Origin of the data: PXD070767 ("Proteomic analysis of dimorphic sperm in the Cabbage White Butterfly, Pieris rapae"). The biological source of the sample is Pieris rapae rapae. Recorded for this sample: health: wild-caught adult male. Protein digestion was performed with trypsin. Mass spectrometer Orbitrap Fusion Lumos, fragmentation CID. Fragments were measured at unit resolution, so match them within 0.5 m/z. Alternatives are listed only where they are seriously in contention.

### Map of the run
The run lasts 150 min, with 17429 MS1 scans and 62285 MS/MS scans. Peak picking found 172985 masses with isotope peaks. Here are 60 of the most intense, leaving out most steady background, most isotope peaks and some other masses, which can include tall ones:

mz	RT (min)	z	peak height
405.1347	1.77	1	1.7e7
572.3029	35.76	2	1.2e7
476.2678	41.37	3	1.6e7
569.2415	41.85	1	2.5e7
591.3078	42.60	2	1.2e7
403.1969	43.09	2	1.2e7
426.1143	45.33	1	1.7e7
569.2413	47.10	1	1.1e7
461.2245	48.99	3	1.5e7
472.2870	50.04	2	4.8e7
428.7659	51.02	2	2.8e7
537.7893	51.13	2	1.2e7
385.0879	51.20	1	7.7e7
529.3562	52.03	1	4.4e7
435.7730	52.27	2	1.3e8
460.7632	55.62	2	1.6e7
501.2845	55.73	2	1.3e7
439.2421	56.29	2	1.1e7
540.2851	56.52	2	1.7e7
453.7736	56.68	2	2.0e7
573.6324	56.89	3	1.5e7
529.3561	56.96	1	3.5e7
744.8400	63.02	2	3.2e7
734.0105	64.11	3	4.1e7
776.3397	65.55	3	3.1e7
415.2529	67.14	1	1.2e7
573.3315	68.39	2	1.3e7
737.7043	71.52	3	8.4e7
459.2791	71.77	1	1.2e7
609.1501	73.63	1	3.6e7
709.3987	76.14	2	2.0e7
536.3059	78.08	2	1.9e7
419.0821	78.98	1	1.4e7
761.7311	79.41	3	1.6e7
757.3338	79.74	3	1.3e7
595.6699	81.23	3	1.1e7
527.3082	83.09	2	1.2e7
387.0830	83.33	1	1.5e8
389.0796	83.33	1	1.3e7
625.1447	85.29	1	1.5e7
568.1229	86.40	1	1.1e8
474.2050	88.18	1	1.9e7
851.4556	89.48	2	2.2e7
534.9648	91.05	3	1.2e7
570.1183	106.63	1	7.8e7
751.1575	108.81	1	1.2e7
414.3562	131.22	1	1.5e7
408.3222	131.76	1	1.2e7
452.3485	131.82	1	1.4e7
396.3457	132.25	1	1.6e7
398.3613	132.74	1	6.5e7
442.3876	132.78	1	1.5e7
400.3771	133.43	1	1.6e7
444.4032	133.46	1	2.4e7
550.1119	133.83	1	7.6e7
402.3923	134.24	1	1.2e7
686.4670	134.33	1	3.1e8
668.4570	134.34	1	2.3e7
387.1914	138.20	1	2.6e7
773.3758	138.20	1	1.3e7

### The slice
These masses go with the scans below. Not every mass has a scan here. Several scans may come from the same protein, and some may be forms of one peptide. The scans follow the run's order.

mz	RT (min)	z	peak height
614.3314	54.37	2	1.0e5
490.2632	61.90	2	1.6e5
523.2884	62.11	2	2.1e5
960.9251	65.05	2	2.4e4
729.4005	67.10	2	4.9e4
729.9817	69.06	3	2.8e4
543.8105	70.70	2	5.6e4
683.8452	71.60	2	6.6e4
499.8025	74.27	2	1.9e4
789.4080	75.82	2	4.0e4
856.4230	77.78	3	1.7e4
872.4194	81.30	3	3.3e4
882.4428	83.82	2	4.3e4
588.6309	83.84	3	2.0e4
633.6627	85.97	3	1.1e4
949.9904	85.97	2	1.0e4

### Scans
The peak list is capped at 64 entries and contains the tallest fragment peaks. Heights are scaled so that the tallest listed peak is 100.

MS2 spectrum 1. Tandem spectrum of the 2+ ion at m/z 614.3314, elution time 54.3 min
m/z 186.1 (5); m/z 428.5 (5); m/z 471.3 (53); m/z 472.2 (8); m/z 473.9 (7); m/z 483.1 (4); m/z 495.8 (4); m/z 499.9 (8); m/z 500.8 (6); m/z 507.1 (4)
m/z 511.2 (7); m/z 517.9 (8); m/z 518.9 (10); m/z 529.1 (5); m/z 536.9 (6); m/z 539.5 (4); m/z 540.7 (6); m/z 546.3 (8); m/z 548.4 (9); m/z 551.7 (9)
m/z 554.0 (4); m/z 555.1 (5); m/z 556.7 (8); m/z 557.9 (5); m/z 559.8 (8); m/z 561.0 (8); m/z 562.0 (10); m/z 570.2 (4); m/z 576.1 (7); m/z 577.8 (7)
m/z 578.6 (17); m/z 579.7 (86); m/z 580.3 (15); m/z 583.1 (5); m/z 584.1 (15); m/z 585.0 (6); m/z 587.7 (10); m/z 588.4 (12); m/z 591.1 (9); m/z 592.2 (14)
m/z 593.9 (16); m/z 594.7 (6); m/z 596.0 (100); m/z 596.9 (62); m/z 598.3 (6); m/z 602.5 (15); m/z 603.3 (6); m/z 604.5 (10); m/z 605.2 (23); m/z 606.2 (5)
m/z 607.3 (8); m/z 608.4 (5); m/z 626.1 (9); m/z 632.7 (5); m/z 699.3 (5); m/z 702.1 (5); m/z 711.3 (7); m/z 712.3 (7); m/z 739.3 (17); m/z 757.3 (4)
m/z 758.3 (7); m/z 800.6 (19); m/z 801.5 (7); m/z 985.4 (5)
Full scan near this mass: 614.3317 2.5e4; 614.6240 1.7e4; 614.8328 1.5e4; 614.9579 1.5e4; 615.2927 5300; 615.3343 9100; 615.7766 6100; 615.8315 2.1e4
Peak annotations:
m/z 471.3: y4
m/z 584.1: y5
m/z 699.3: y6
m/z 800.6: y7
m/z 985.4: y9
m/z 529.1: b5
m/z 757.3: b7
m/z 511.2: b5-H2O
m/z 626.1: b6-H2O
m/z 739.3: b7-H2O
m/z 605.2: precursor-H2O^2
m/z 472.2: y4+i
m/z 585.0: y5+i
m/z 801.5: y7+i
Potential peptides:
1. EIGQTDIPINK (99%)
Protein: Phosphoglycerate mutase (PIBRA_LOCUS4988, A0A9P0XAY9, Pieris brassicae)

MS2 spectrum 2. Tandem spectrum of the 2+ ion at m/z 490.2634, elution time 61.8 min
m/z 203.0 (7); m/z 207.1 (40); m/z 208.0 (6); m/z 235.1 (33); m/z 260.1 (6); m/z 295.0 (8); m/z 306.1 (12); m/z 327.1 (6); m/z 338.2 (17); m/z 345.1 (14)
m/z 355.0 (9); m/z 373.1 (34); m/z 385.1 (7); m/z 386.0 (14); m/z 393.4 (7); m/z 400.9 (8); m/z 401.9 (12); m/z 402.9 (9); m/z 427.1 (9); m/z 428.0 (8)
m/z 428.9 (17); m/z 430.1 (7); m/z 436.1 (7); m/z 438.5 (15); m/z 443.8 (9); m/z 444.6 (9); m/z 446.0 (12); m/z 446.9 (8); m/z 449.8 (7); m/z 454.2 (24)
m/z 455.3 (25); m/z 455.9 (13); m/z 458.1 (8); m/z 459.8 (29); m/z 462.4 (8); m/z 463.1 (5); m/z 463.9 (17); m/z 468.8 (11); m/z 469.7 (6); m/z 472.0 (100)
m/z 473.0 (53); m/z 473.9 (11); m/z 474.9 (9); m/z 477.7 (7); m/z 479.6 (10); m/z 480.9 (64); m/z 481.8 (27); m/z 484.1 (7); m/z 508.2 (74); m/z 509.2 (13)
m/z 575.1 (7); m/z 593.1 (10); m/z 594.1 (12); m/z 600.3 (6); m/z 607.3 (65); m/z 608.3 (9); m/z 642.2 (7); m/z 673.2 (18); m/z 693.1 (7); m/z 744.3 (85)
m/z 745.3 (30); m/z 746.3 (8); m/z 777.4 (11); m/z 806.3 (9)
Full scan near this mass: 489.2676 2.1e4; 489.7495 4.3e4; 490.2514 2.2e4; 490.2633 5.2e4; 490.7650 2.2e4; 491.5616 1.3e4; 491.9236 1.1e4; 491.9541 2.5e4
Peak annotations:
m/z 338.2: y2
m/z 508.2: y4
m/z 607.3: y5
m/z 777.4: y7
m/z 203.0: b2
m/z 260.1: b3
m/z 373.1: b4
m/z 472.0: b5
m/z 642.2: b7
m/z 355.0: b4-H2O
m/z 454.2: b5-H2O
m/z 345.1: a4
m/z 480.9: precursor-H2O^2
m/z 509.2: y4+i
m/z 608.3: y5+i
Potential peptides:
1. SDGLVGLYR (99%)
Protein: ADP/ATP translocase (PIBRA_LOCUS10692, A0A9P0TW21, Pieris brassicae)

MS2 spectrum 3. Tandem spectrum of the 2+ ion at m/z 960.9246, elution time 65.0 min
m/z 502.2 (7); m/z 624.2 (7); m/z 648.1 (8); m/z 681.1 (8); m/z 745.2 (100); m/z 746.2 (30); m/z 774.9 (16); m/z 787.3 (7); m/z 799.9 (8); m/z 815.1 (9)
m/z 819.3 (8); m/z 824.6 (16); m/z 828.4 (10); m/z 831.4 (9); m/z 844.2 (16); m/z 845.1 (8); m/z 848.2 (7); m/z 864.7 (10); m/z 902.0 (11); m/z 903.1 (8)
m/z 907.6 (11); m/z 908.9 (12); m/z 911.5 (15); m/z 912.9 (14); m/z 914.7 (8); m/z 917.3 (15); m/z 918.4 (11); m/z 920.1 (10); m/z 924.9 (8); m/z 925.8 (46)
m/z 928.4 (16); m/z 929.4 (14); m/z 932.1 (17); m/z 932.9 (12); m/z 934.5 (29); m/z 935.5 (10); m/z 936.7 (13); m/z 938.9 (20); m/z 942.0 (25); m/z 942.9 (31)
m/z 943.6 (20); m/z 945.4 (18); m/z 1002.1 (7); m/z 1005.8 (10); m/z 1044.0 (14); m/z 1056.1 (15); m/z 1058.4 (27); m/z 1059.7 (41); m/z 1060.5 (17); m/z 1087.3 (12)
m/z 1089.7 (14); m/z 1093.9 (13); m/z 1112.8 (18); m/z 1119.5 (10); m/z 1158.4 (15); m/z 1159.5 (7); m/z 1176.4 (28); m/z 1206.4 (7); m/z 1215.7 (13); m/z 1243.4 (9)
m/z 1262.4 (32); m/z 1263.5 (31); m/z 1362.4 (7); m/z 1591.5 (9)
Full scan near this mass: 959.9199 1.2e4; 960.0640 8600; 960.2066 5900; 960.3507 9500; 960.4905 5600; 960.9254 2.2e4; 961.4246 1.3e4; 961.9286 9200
Peak annotations:
m/z 648.1: y6
m/z 745.2: y7
m/z 844.2: y8
m/z 1058.4: y10
m/z 1262.4: y12
m/z 681.1: y13^2
m/z 1591.5: y15
m/z 1176.4: b12
m/z 502.2: y4-H2O
m/z 787.3: y15-H2O^2
m/z 1158.4: b12-H2O
m/z 746.2: y7+i
m/z 1159.5: b12-H2O+i
m/z 1263.5: y12+i
Potential peptides:
1. NSGADDVGFVDVPAGDEEK (90%)
Protein: Cathepsin L (PMACD_LOCUS6900, A0A821RYE1, Pieris macdunnoughi)

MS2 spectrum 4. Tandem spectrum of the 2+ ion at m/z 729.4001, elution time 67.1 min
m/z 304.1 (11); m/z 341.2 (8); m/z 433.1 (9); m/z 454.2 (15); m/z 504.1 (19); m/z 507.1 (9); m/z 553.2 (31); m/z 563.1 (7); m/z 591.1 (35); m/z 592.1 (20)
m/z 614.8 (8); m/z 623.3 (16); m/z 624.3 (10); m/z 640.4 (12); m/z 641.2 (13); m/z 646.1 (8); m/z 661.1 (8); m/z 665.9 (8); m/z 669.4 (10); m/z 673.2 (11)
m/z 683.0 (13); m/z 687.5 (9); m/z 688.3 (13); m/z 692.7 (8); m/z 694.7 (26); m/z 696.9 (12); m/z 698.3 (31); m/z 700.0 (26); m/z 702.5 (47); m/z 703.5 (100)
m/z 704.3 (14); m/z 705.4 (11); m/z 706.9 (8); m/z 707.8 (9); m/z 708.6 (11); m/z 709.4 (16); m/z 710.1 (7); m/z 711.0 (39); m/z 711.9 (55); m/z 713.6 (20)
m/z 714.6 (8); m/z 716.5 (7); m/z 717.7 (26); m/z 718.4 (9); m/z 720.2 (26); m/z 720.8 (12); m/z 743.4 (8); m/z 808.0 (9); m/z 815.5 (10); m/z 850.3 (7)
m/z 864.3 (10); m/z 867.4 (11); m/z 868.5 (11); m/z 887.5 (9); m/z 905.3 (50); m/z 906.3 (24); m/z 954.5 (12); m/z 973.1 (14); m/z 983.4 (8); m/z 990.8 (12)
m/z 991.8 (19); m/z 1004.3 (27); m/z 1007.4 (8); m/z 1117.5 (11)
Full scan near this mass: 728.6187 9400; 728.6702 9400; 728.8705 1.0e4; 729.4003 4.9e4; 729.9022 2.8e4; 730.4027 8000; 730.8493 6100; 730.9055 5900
Peak annotations:
m/z 304.1: y2
m/z 433.1: y3
m/z 504.1: y4
m/z 591.1: y5
m/z 704.3: y6
m/z 905.3: y8
m/z 1004.3: y9
m/z 1117.5: y10
m/z 341.2: b3
m/z 454.2: b4
m/z 553.2: b5
m/z 640.4: b6
m/z 867.4: b8
m/z 954.5: b9
m/z 850.3: b8-NH3
m/z 1007.4: b10-H2O
m/z 623.3: b6-NH3 or y11^2
m/z 720.2: precursor-H2O^2
m/z 906.3: y8+i
Potential peptides:
1. LVQLVSNLSAEER (99%)
Protein: Coiled-coil domain-containing protein 39 (PIBRA_LOCUS3559, A0A9P0X899, Pieris brassicae)

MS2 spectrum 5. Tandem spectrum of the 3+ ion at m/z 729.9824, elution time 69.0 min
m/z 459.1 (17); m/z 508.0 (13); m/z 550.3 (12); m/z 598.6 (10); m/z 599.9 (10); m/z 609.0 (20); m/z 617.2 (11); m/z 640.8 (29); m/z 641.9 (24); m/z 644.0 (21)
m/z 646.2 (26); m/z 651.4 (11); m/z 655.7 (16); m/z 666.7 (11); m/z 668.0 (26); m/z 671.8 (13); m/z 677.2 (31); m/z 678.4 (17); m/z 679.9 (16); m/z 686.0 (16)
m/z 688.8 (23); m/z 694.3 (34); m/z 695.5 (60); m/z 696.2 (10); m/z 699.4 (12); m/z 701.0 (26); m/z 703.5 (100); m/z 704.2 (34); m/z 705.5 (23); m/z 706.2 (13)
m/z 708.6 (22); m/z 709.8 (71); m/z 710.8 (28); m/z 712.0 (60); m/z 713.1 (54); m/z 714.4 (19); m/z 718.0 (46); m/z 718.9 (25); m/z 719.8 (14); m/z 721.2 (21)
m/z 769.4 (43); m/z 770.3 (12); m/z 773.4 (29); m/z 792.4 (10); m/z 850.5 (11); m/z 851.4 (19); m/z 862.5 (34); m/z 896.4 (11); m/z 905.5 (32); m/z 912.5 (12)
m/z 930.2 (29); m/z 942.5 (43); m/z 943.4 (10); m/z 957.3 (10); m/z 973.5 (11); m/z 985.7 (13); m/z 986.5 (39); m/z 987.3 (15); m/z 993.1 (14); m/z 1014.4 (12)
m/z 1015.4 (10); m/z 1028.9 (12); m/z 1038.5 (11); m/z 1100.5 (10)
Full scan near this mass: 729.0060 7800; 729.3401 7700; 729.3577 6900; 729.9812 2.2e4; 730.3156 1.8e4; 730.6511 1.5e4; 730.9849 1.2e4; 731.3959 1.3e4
Peak annotations:
m/z 459.1: y3
m/z 773.4: y6
m/z 957.3: y8
m/z 508.0: y9^2
m/z 609.0: y11^2
m/z 769.4: y14^2
m/z 862.5: y15^2
m/z 942.5: y16^2
m/z 708.6: b13^2
m/z 1014.4: y18^2 or y9
Potential peptides:
1. C(cam)GSC(cam)WSFSTTGALEGQHFR (90%)
Protein: Cathepsin L (PMACD_LOCUS6900, A0A821RYE1, Pieris macdunnoughi)

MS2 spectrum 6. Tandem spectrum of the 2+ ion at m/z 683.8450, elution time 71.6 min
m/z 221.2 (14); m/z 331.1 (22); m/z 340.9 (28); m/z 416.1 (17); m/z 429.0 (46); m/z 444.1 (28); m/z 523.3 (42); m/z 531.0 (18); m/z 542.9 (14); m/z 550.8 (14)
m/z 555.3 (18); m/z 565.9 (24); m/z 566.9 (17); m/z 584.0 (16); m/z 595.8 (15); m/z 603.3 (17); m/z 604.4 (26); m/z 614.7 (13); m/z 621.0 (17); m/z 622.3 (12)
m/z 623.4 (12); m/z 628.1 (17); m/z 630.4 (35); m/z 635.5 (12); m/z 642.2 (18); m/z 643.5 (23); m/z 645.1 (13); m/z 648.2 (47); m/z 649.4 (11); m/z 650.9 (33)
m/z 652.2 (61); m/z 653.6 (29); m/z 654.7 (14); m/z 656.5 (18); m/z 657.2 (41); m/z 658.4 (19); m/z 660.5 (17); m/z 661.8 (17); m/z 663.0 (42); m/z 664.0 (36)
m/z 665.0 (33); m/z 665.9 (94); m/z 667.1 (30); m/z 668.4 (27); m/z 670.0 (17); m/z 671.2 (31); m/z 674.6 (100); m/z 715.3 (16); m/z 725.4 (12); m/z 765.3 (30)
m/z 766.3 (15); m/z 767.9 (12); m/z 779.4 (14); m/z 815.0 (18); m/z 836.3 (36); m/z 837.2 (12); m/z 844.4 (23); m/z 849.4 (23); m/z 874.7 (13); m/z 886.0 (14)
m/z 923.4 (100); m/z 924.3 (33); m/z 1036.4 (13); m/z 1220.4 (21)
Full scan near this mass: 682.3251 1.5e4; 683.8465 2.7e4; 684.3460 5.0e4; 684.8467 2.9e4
Peak annotations:
m/z 523.3: y4
m/z 652.2: y5
m/z 765.3: y6
m/z 836.3: y7
m/z 923.4: y8
m/z 1036.4: y9
m/z 331.1: b4
m/z 444.1: b5
m/z 715.3: b8
m/z 844.4: b9
m/z 1220.4: b12
m/z 416.1: a5
m/z 674.6: precursor-H2O^2
m/z 766.3: y6+i
m/z 837.2: y7+i
m/z 924.3: y8+i
Potential peptides:
1. SAGDISAIEQFTK (99%)
Protein: Coiled-coil domain-containing protein 39 (PIBRA_LOCUS3559, A0A9P0X899, Pieris brassicae)

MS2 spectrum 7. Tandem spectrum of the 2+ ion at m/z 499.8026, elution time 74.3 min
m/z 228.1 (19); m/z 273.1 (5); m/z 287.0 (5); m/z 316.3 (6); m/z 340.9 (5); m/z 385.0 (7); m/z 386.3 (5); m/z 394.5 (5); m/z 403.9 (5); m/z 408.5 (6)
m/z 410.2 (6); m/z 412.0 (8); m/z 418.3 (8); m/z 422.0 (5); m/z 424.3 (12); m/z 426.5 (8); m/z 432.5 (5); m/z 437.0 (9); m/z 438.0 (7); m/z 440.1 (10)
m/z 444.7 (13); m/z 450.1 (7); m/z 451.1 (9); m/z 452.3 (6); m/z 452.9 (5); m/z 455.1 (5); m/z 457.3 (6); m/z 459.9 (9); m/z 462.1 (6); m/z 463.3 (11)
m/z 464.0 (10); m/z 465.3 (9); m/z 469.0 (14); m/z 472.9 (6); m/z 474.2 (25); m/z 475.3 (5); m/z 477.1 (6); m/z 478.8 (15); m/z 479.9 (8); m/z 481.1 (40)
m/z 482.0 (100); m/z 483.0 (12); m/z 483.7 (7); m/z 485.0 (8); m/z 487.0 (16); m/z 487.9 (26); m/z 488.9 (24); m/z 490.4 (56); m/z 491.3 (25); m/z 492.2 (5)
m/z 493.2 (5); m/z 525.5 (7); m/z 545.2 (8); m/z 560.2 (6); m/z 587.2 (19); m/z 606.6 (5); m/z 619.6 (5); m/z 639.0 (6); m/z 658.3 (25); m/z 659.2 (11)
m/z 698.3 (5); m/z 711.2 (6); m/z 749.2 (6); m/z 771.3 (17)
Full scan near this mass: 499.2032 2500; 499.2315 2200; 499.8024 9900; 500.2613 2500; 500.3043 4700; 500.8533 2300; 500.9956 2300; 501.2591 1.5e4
Peak annotations:
m/z 474.2: y4
m/z 587.2: y5
m/z 658.3: y6
m/z 771.3: y7
m/z 228.1: b2
m/z 711.2: b7
m/z 490.4: precursor-H2O^2
m/z 475.3: y4+i
m/z 659.2: y6+i
Potential peptides:
1. LNIALDALR (98%)
Protein: Uncharacterized protein (PIBRA_LOCUS14218, A0A9P0TZZ3, Pieris brassicae)

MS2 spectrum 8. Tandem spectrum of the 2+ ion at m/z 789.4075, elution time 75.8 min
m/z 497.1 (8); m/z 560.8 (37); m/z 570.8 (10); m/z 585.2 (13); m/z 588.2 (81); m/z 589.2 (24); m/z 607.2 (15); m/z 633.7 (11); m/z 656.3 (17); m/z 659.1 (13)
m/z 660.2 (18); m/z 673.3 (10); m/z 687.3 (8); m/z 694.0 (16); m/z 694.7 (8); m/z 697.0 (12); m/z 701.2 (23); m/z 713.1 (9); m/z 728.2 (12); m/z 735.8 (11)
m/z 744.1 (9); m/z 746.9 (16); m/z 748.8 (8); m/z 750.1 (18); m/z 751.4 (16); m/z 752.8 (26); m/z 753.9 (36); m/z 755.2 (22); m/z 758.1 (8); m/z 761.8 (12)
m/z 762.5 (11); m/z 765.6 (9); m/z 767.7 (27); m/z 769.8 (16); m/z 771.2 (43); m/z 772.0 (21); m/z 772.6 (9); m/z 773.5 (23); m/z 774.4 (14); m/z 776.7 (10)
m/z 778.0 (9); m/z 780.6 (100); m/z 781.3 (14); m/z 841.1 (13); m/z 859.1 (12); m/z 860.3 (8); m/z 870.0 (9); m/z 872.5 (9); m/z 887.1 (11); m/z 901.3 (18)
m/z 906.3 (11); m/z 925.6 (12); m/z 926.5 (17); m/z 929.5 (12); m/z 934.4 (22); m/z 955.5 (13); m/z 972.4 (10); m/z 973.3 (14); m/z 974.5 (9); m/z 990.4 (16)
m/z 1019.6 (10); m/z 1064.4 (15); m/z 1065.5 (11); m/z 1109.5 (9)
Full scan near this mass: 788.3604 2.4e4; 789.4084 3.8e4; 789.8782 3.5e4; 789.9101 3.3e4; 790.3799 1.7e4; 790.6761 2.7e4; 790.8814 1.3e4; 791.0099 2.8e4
Peak annotations:
m/z 588.2: y5
m/z 701.2: y6
m/z 901.3: y8
m/z 1064.4: y9
m/z 990.4: b9
m/z 771.2: y7-NH3
m/z 497.1: b5-NH3
m/z 660.2: b6-NH3
m/z 972.4: b9-H2O
m/z 780.6: precursor-H2O^2
m/z 589.2: y5+i
m/z 772.0: y7-NH3+i
m/z 1065.5: y9+i
Potential peptides:
1. QNTGIYLSLPGC(cam)VR (90%)
Protein: Endoplasmic reticulum resident protein 29 (PIBRA_LOCUS10089, A0A9P0TKD7, Pieris brassicae)

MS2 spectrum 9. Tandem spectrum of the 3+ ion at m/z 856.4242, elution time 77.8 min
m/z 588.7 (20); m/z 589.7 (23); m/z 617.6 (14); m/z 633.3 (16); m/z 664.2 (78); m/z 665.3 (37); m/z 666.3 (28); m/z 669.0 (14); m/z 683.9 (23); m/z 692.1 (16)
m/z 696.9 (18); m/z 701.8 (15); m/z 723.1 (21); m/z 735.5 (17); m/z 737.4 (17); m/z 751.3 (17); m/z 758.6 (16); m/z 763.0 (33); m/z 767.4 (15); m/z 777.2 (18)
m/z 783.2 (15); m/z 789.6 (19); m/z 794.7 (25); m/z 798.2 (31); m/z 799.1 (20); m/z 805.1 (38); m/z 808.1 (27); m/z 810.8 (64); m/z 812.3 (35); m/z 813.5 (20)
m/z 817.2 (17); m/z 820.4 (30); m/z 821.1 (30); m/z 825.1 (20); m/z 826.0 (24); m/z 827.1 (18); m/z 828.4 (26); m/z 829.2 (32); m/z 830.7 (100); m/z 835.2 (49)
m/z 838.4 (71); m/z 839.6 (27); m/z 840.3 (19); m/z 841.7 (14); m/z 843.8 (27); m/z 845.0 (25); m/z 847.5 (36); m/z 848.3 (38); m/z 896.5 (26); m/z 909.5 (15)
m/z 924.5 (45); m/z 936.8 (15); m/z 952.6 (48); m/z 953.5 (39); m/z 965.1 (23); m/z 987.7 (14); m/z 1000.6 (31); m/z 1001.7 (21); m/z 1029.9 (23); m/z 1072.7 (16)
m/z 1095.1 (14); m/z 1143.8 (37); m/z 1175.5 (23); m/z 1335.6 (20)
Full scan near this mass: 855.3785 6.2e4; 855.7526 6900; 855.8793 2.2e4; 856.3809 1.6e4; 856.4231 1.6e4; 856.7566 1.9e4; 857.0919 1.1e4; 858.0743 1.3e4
Peak annotations:
m/z 664.2: y5
m/z 777.2: y6
m/z 848.3: y7
m/z 1175.5: y10
m/z 701.8: y13^2
m/z 737.4: y14^2
m/z 1072.7: y20^2
m/z 924.5: b7
m/z 1335.6: b12
m/z 696.9: b13^2
m/z 952.6: b18^2
m/z 665.3: y5+i
Potential peptides:
1. YLFDKC(cam)PAVAAVGPTEALPDYNR (99%)
Protein: Mitochondrial-processing peptidase subunit beta (PIBRA_LOCUS1656, A0A9P0T012, Pieris brassicae)

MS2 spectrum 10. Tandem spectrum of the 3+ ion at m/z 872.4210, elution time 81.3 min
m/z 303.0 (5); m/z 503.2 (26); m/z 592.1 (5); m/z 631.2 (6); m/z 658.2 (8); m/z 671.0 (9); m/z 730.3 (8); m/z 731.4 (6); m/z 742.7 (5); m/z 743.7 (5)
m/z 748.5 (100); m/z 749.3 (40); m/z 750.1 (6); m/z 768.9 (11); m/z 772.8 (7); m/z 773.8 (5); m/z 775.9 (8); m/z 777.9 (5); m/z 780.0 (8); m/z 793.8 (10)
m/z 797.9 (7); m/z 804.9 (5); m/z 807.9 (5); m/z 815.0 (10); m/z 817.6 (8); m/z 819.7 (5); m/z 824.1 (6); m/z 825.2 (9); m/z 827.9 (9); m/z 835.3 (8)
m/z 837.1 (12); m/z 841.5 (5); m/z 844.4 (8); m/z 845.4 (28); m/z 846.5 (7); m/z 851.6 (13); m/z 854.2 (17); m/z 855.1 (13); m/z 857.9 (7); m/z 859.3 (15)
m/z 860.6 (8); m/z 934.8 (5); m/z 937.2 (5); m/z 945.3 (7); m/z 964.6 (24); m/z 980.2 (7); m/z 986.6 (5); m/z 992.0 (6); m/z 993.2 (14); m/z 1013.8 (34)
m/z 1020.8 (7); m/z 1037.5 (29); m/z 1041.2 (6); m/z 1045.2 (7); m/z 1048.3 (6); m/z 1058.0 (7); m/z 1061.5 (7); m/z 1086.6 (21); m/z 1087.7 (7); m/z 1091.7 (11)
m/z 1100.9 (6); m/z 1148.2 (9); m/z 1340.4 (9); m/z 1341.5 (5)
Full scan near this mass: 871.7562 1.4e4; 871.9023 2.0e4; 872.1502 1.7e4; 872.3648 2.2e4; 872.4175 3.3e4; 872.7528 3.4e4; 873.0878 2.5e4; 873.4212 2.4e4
Peak annotations:
m/z 303.0: y2
m/z 503.2: y4
m/z 631.2: y5
m/z 730.3: y6
m/z 859.3: y7
m/z 1340.4: b11
m/z 671.0: b11^2
m/z 777.9: b13^2
m/z 835.3: b14^2
m/z 993.2: b17^2
m/z 768.9: b13-H2O^2
m/z 1091.7: b19-H2O^2
m/z 1148.2: b20-H2O^2
m/z 1341.5: b11+i
Potential peptides:
1. LAYQETYDENLTLDSEVQSLQR (90%)
Protein: Coiled-coil domain-containing protein 39 (PIBRA_LOCUS3559, A0A9P0X899, Pieris brassicae)

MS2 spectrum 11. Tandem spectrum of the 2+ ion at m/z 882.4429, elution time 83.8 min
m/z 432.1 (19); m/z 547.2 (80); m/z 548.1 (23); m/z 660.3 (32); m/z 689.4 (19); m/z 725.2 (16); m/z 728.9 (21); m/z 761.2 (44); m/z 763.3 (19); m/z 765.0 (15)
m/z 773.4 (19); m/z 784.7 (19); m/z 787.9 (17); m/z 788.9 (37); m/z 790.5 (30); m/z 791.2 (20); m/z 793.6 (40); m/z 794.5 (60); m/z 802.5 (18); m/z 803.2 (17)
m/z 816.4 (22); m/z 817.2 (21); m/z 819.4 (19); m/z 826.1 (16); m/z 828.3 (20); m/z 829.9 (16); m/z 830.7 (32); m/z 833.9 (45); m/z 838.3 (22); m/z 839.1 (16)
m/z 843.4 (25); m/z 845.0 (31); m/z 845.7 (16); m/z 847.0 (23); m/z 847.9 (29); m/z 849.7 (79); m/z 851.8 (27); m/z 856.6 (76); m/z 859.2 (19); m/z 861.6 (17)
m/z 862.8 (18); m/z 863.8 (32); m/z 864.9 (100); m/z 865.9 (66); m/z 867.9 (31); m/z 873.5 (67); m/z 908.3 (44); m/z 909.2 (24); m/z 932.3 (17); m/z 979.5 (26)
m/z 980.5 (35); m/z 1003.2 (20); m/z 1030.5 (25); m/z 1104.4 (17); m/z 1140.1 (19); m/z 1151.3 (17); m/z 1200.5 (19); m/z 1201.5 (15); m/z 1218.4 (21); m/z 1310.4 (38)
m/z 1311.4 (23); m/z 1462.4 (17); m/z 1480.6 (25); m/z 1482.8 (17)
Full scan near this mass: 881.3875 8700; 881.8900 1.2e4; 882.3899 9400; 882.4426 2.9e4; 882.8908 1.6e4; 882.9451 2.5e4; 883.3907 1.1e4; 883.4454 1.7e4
Peak annotations:
m/z 432.1: y3
m/z 547.2: y4
m/z 660.3: y5
m/z 761.2: y6
m/z 908.3: y7
m/z 979.5: y8
m/z 1310.4: y11
m/z 1480.6: y13
m/z 790.5: y14^2
m/z 847.0: y15^2
m/z 856.6: b9
m/z 1104.4: b11
m/z 873.5: precursor-H2O^2
m/z 548.1: y4+i
m/z 909.2: y7+i
m/z 1311.4: y11+i
Potential peptides:
1. ALVGLDDTAFTLDEQR (99%)
Protein: Coiled-coil domain-containing protein 39 (PIBRA_LOCUS3559, A0A9P0X899, Pieris brassicae)

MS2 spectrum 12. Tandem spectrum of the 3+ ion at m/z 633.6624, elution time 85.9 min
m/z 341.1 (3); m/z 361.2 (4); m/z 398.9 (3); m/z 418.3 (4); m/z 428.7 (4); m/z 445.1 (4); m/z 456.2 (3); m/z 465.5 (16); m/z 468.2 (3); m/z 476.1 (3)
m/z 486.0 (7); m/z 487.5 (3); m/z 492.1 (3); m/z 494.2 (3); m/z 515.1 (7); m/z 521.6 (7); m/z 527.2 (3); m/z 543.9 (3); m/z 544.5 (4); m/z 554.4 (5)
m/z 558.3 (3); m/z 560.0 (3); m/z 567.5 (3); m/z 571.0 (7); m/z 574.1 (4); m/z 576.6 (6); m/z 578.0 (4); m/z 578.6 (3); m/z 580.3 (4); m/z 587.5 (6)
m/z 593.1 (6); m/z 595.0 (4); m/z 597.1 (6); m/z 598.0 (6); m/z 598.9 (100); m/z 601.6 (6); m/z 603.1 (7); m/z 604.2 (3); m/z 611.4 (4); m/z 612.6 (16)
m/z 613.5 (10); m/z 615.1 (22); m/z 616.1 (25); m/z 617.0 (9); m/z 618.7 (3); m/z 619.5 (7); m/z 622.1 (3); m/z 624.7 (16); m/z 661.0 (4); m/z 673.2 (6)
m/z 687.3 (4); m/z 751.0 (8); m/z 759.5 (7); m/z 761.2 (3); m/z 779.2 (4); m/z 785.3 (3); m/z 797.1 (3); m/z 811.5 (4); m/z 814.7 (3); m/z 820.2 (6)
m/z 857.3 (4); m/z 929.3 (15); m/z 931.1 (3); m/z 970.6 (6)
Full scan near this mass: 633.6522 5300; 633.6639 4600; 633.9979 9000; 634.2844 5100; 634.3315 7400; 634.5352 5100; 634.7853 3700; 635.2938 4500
Peak annotations:
m/z 361.2: y2
m/z 476.1: y3
m/z 929.3: y7
m/z 465.5: y7^2
m/z 970.6: b9
m/z 598.9: b11^2
Potential peptides:
1. FISPANVQLPEQVDWR (90%)
Protein: Cathepsin L (PMACD_LOCUS6900, A0A821RYE1, Pieris macdunnoughi)

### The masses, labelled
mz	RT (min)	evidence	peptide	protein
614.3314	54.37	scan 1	EIGQTDIPINK	Phosphoglycerate mutase (A0A9P0XAY9)
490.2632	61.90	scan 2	SDGLVGLYR	ADP/ATP translocase (A0A9P0TW21)
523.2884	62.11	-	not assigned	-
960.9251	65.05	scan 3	NSGADDVGFVDVPAGDEEK	Cathepsin L (A0A821RYE1)
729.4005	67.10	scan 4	LVQLVSNLSAEER	Coiled-coil domain-containing protein 39 (A0A9P0X899)
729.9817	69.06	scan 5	C(cam)GSC(cam)WSFSTTGALEGQHFR	Cathepsin L (A0A821RYE1)
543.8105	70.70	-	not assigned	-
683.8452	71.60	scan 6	SAGDISAIEQFTK	Coiled-coil domain-containing protein 39 (A0A9P0X899)
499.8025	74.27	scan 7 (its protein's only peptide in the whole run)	LNIALDALR	Uncharacterized protein (A0A9P0TZZ3) (rests on one peptide)
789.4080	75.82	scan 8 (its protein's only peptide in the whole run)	QNTGIYLSLPGC(cam)VR	Endoplasmic reticulum resident protein 29 (A0A9P0TKD7) (rests on one peptide)
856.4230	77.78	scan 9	YLFDKC(cam)PAVAAVGPTEALPDYNR	Mitochondrial-processing peptidase subunit beta (A0A9P0T012)
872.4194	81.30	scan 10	LAYQETYDENLTLDSEVQSLQR	Coiled-coil domain-containing protein 39 (A0A9P0X899)
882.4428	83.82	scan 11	ALVGLDDTAFTLDEQR	Coiled-coil domain-containing protein 39 (A0A9P0X899)
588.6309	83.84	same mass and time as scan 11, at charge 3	ALVGLDDTAFTLDEQR	Coiled-coil domain-containing protein 39 (A0A9P0X899)
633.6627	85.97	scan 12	FISPANVQLPEQVDWR	Cathepsin L (A0A821RYE1)
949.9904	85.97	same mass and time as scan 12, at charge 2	FISPANVQLPEQVDWR	Cathepsin L (A0A821RYE1)

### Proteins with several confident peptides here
- Scans 3, 5 and 12: 3 peptides of Cathepsin L (PMACD_LOCUS6900, A0A821RYE1, Pieris macdunnoughi). These scans cover residues 117-132, 146-164 and 228-246 of its 342 residues.
- Scans 4, 6, 10 and 11: 4 peptides of Coiled-coil domain-containing protein 39 (PIBRA_LOCUS3559, A0A9P0X899, Pieris brassicae). These scans cover residues 161-173, 200-212, 303-324 and 583-598 of its 996 residues.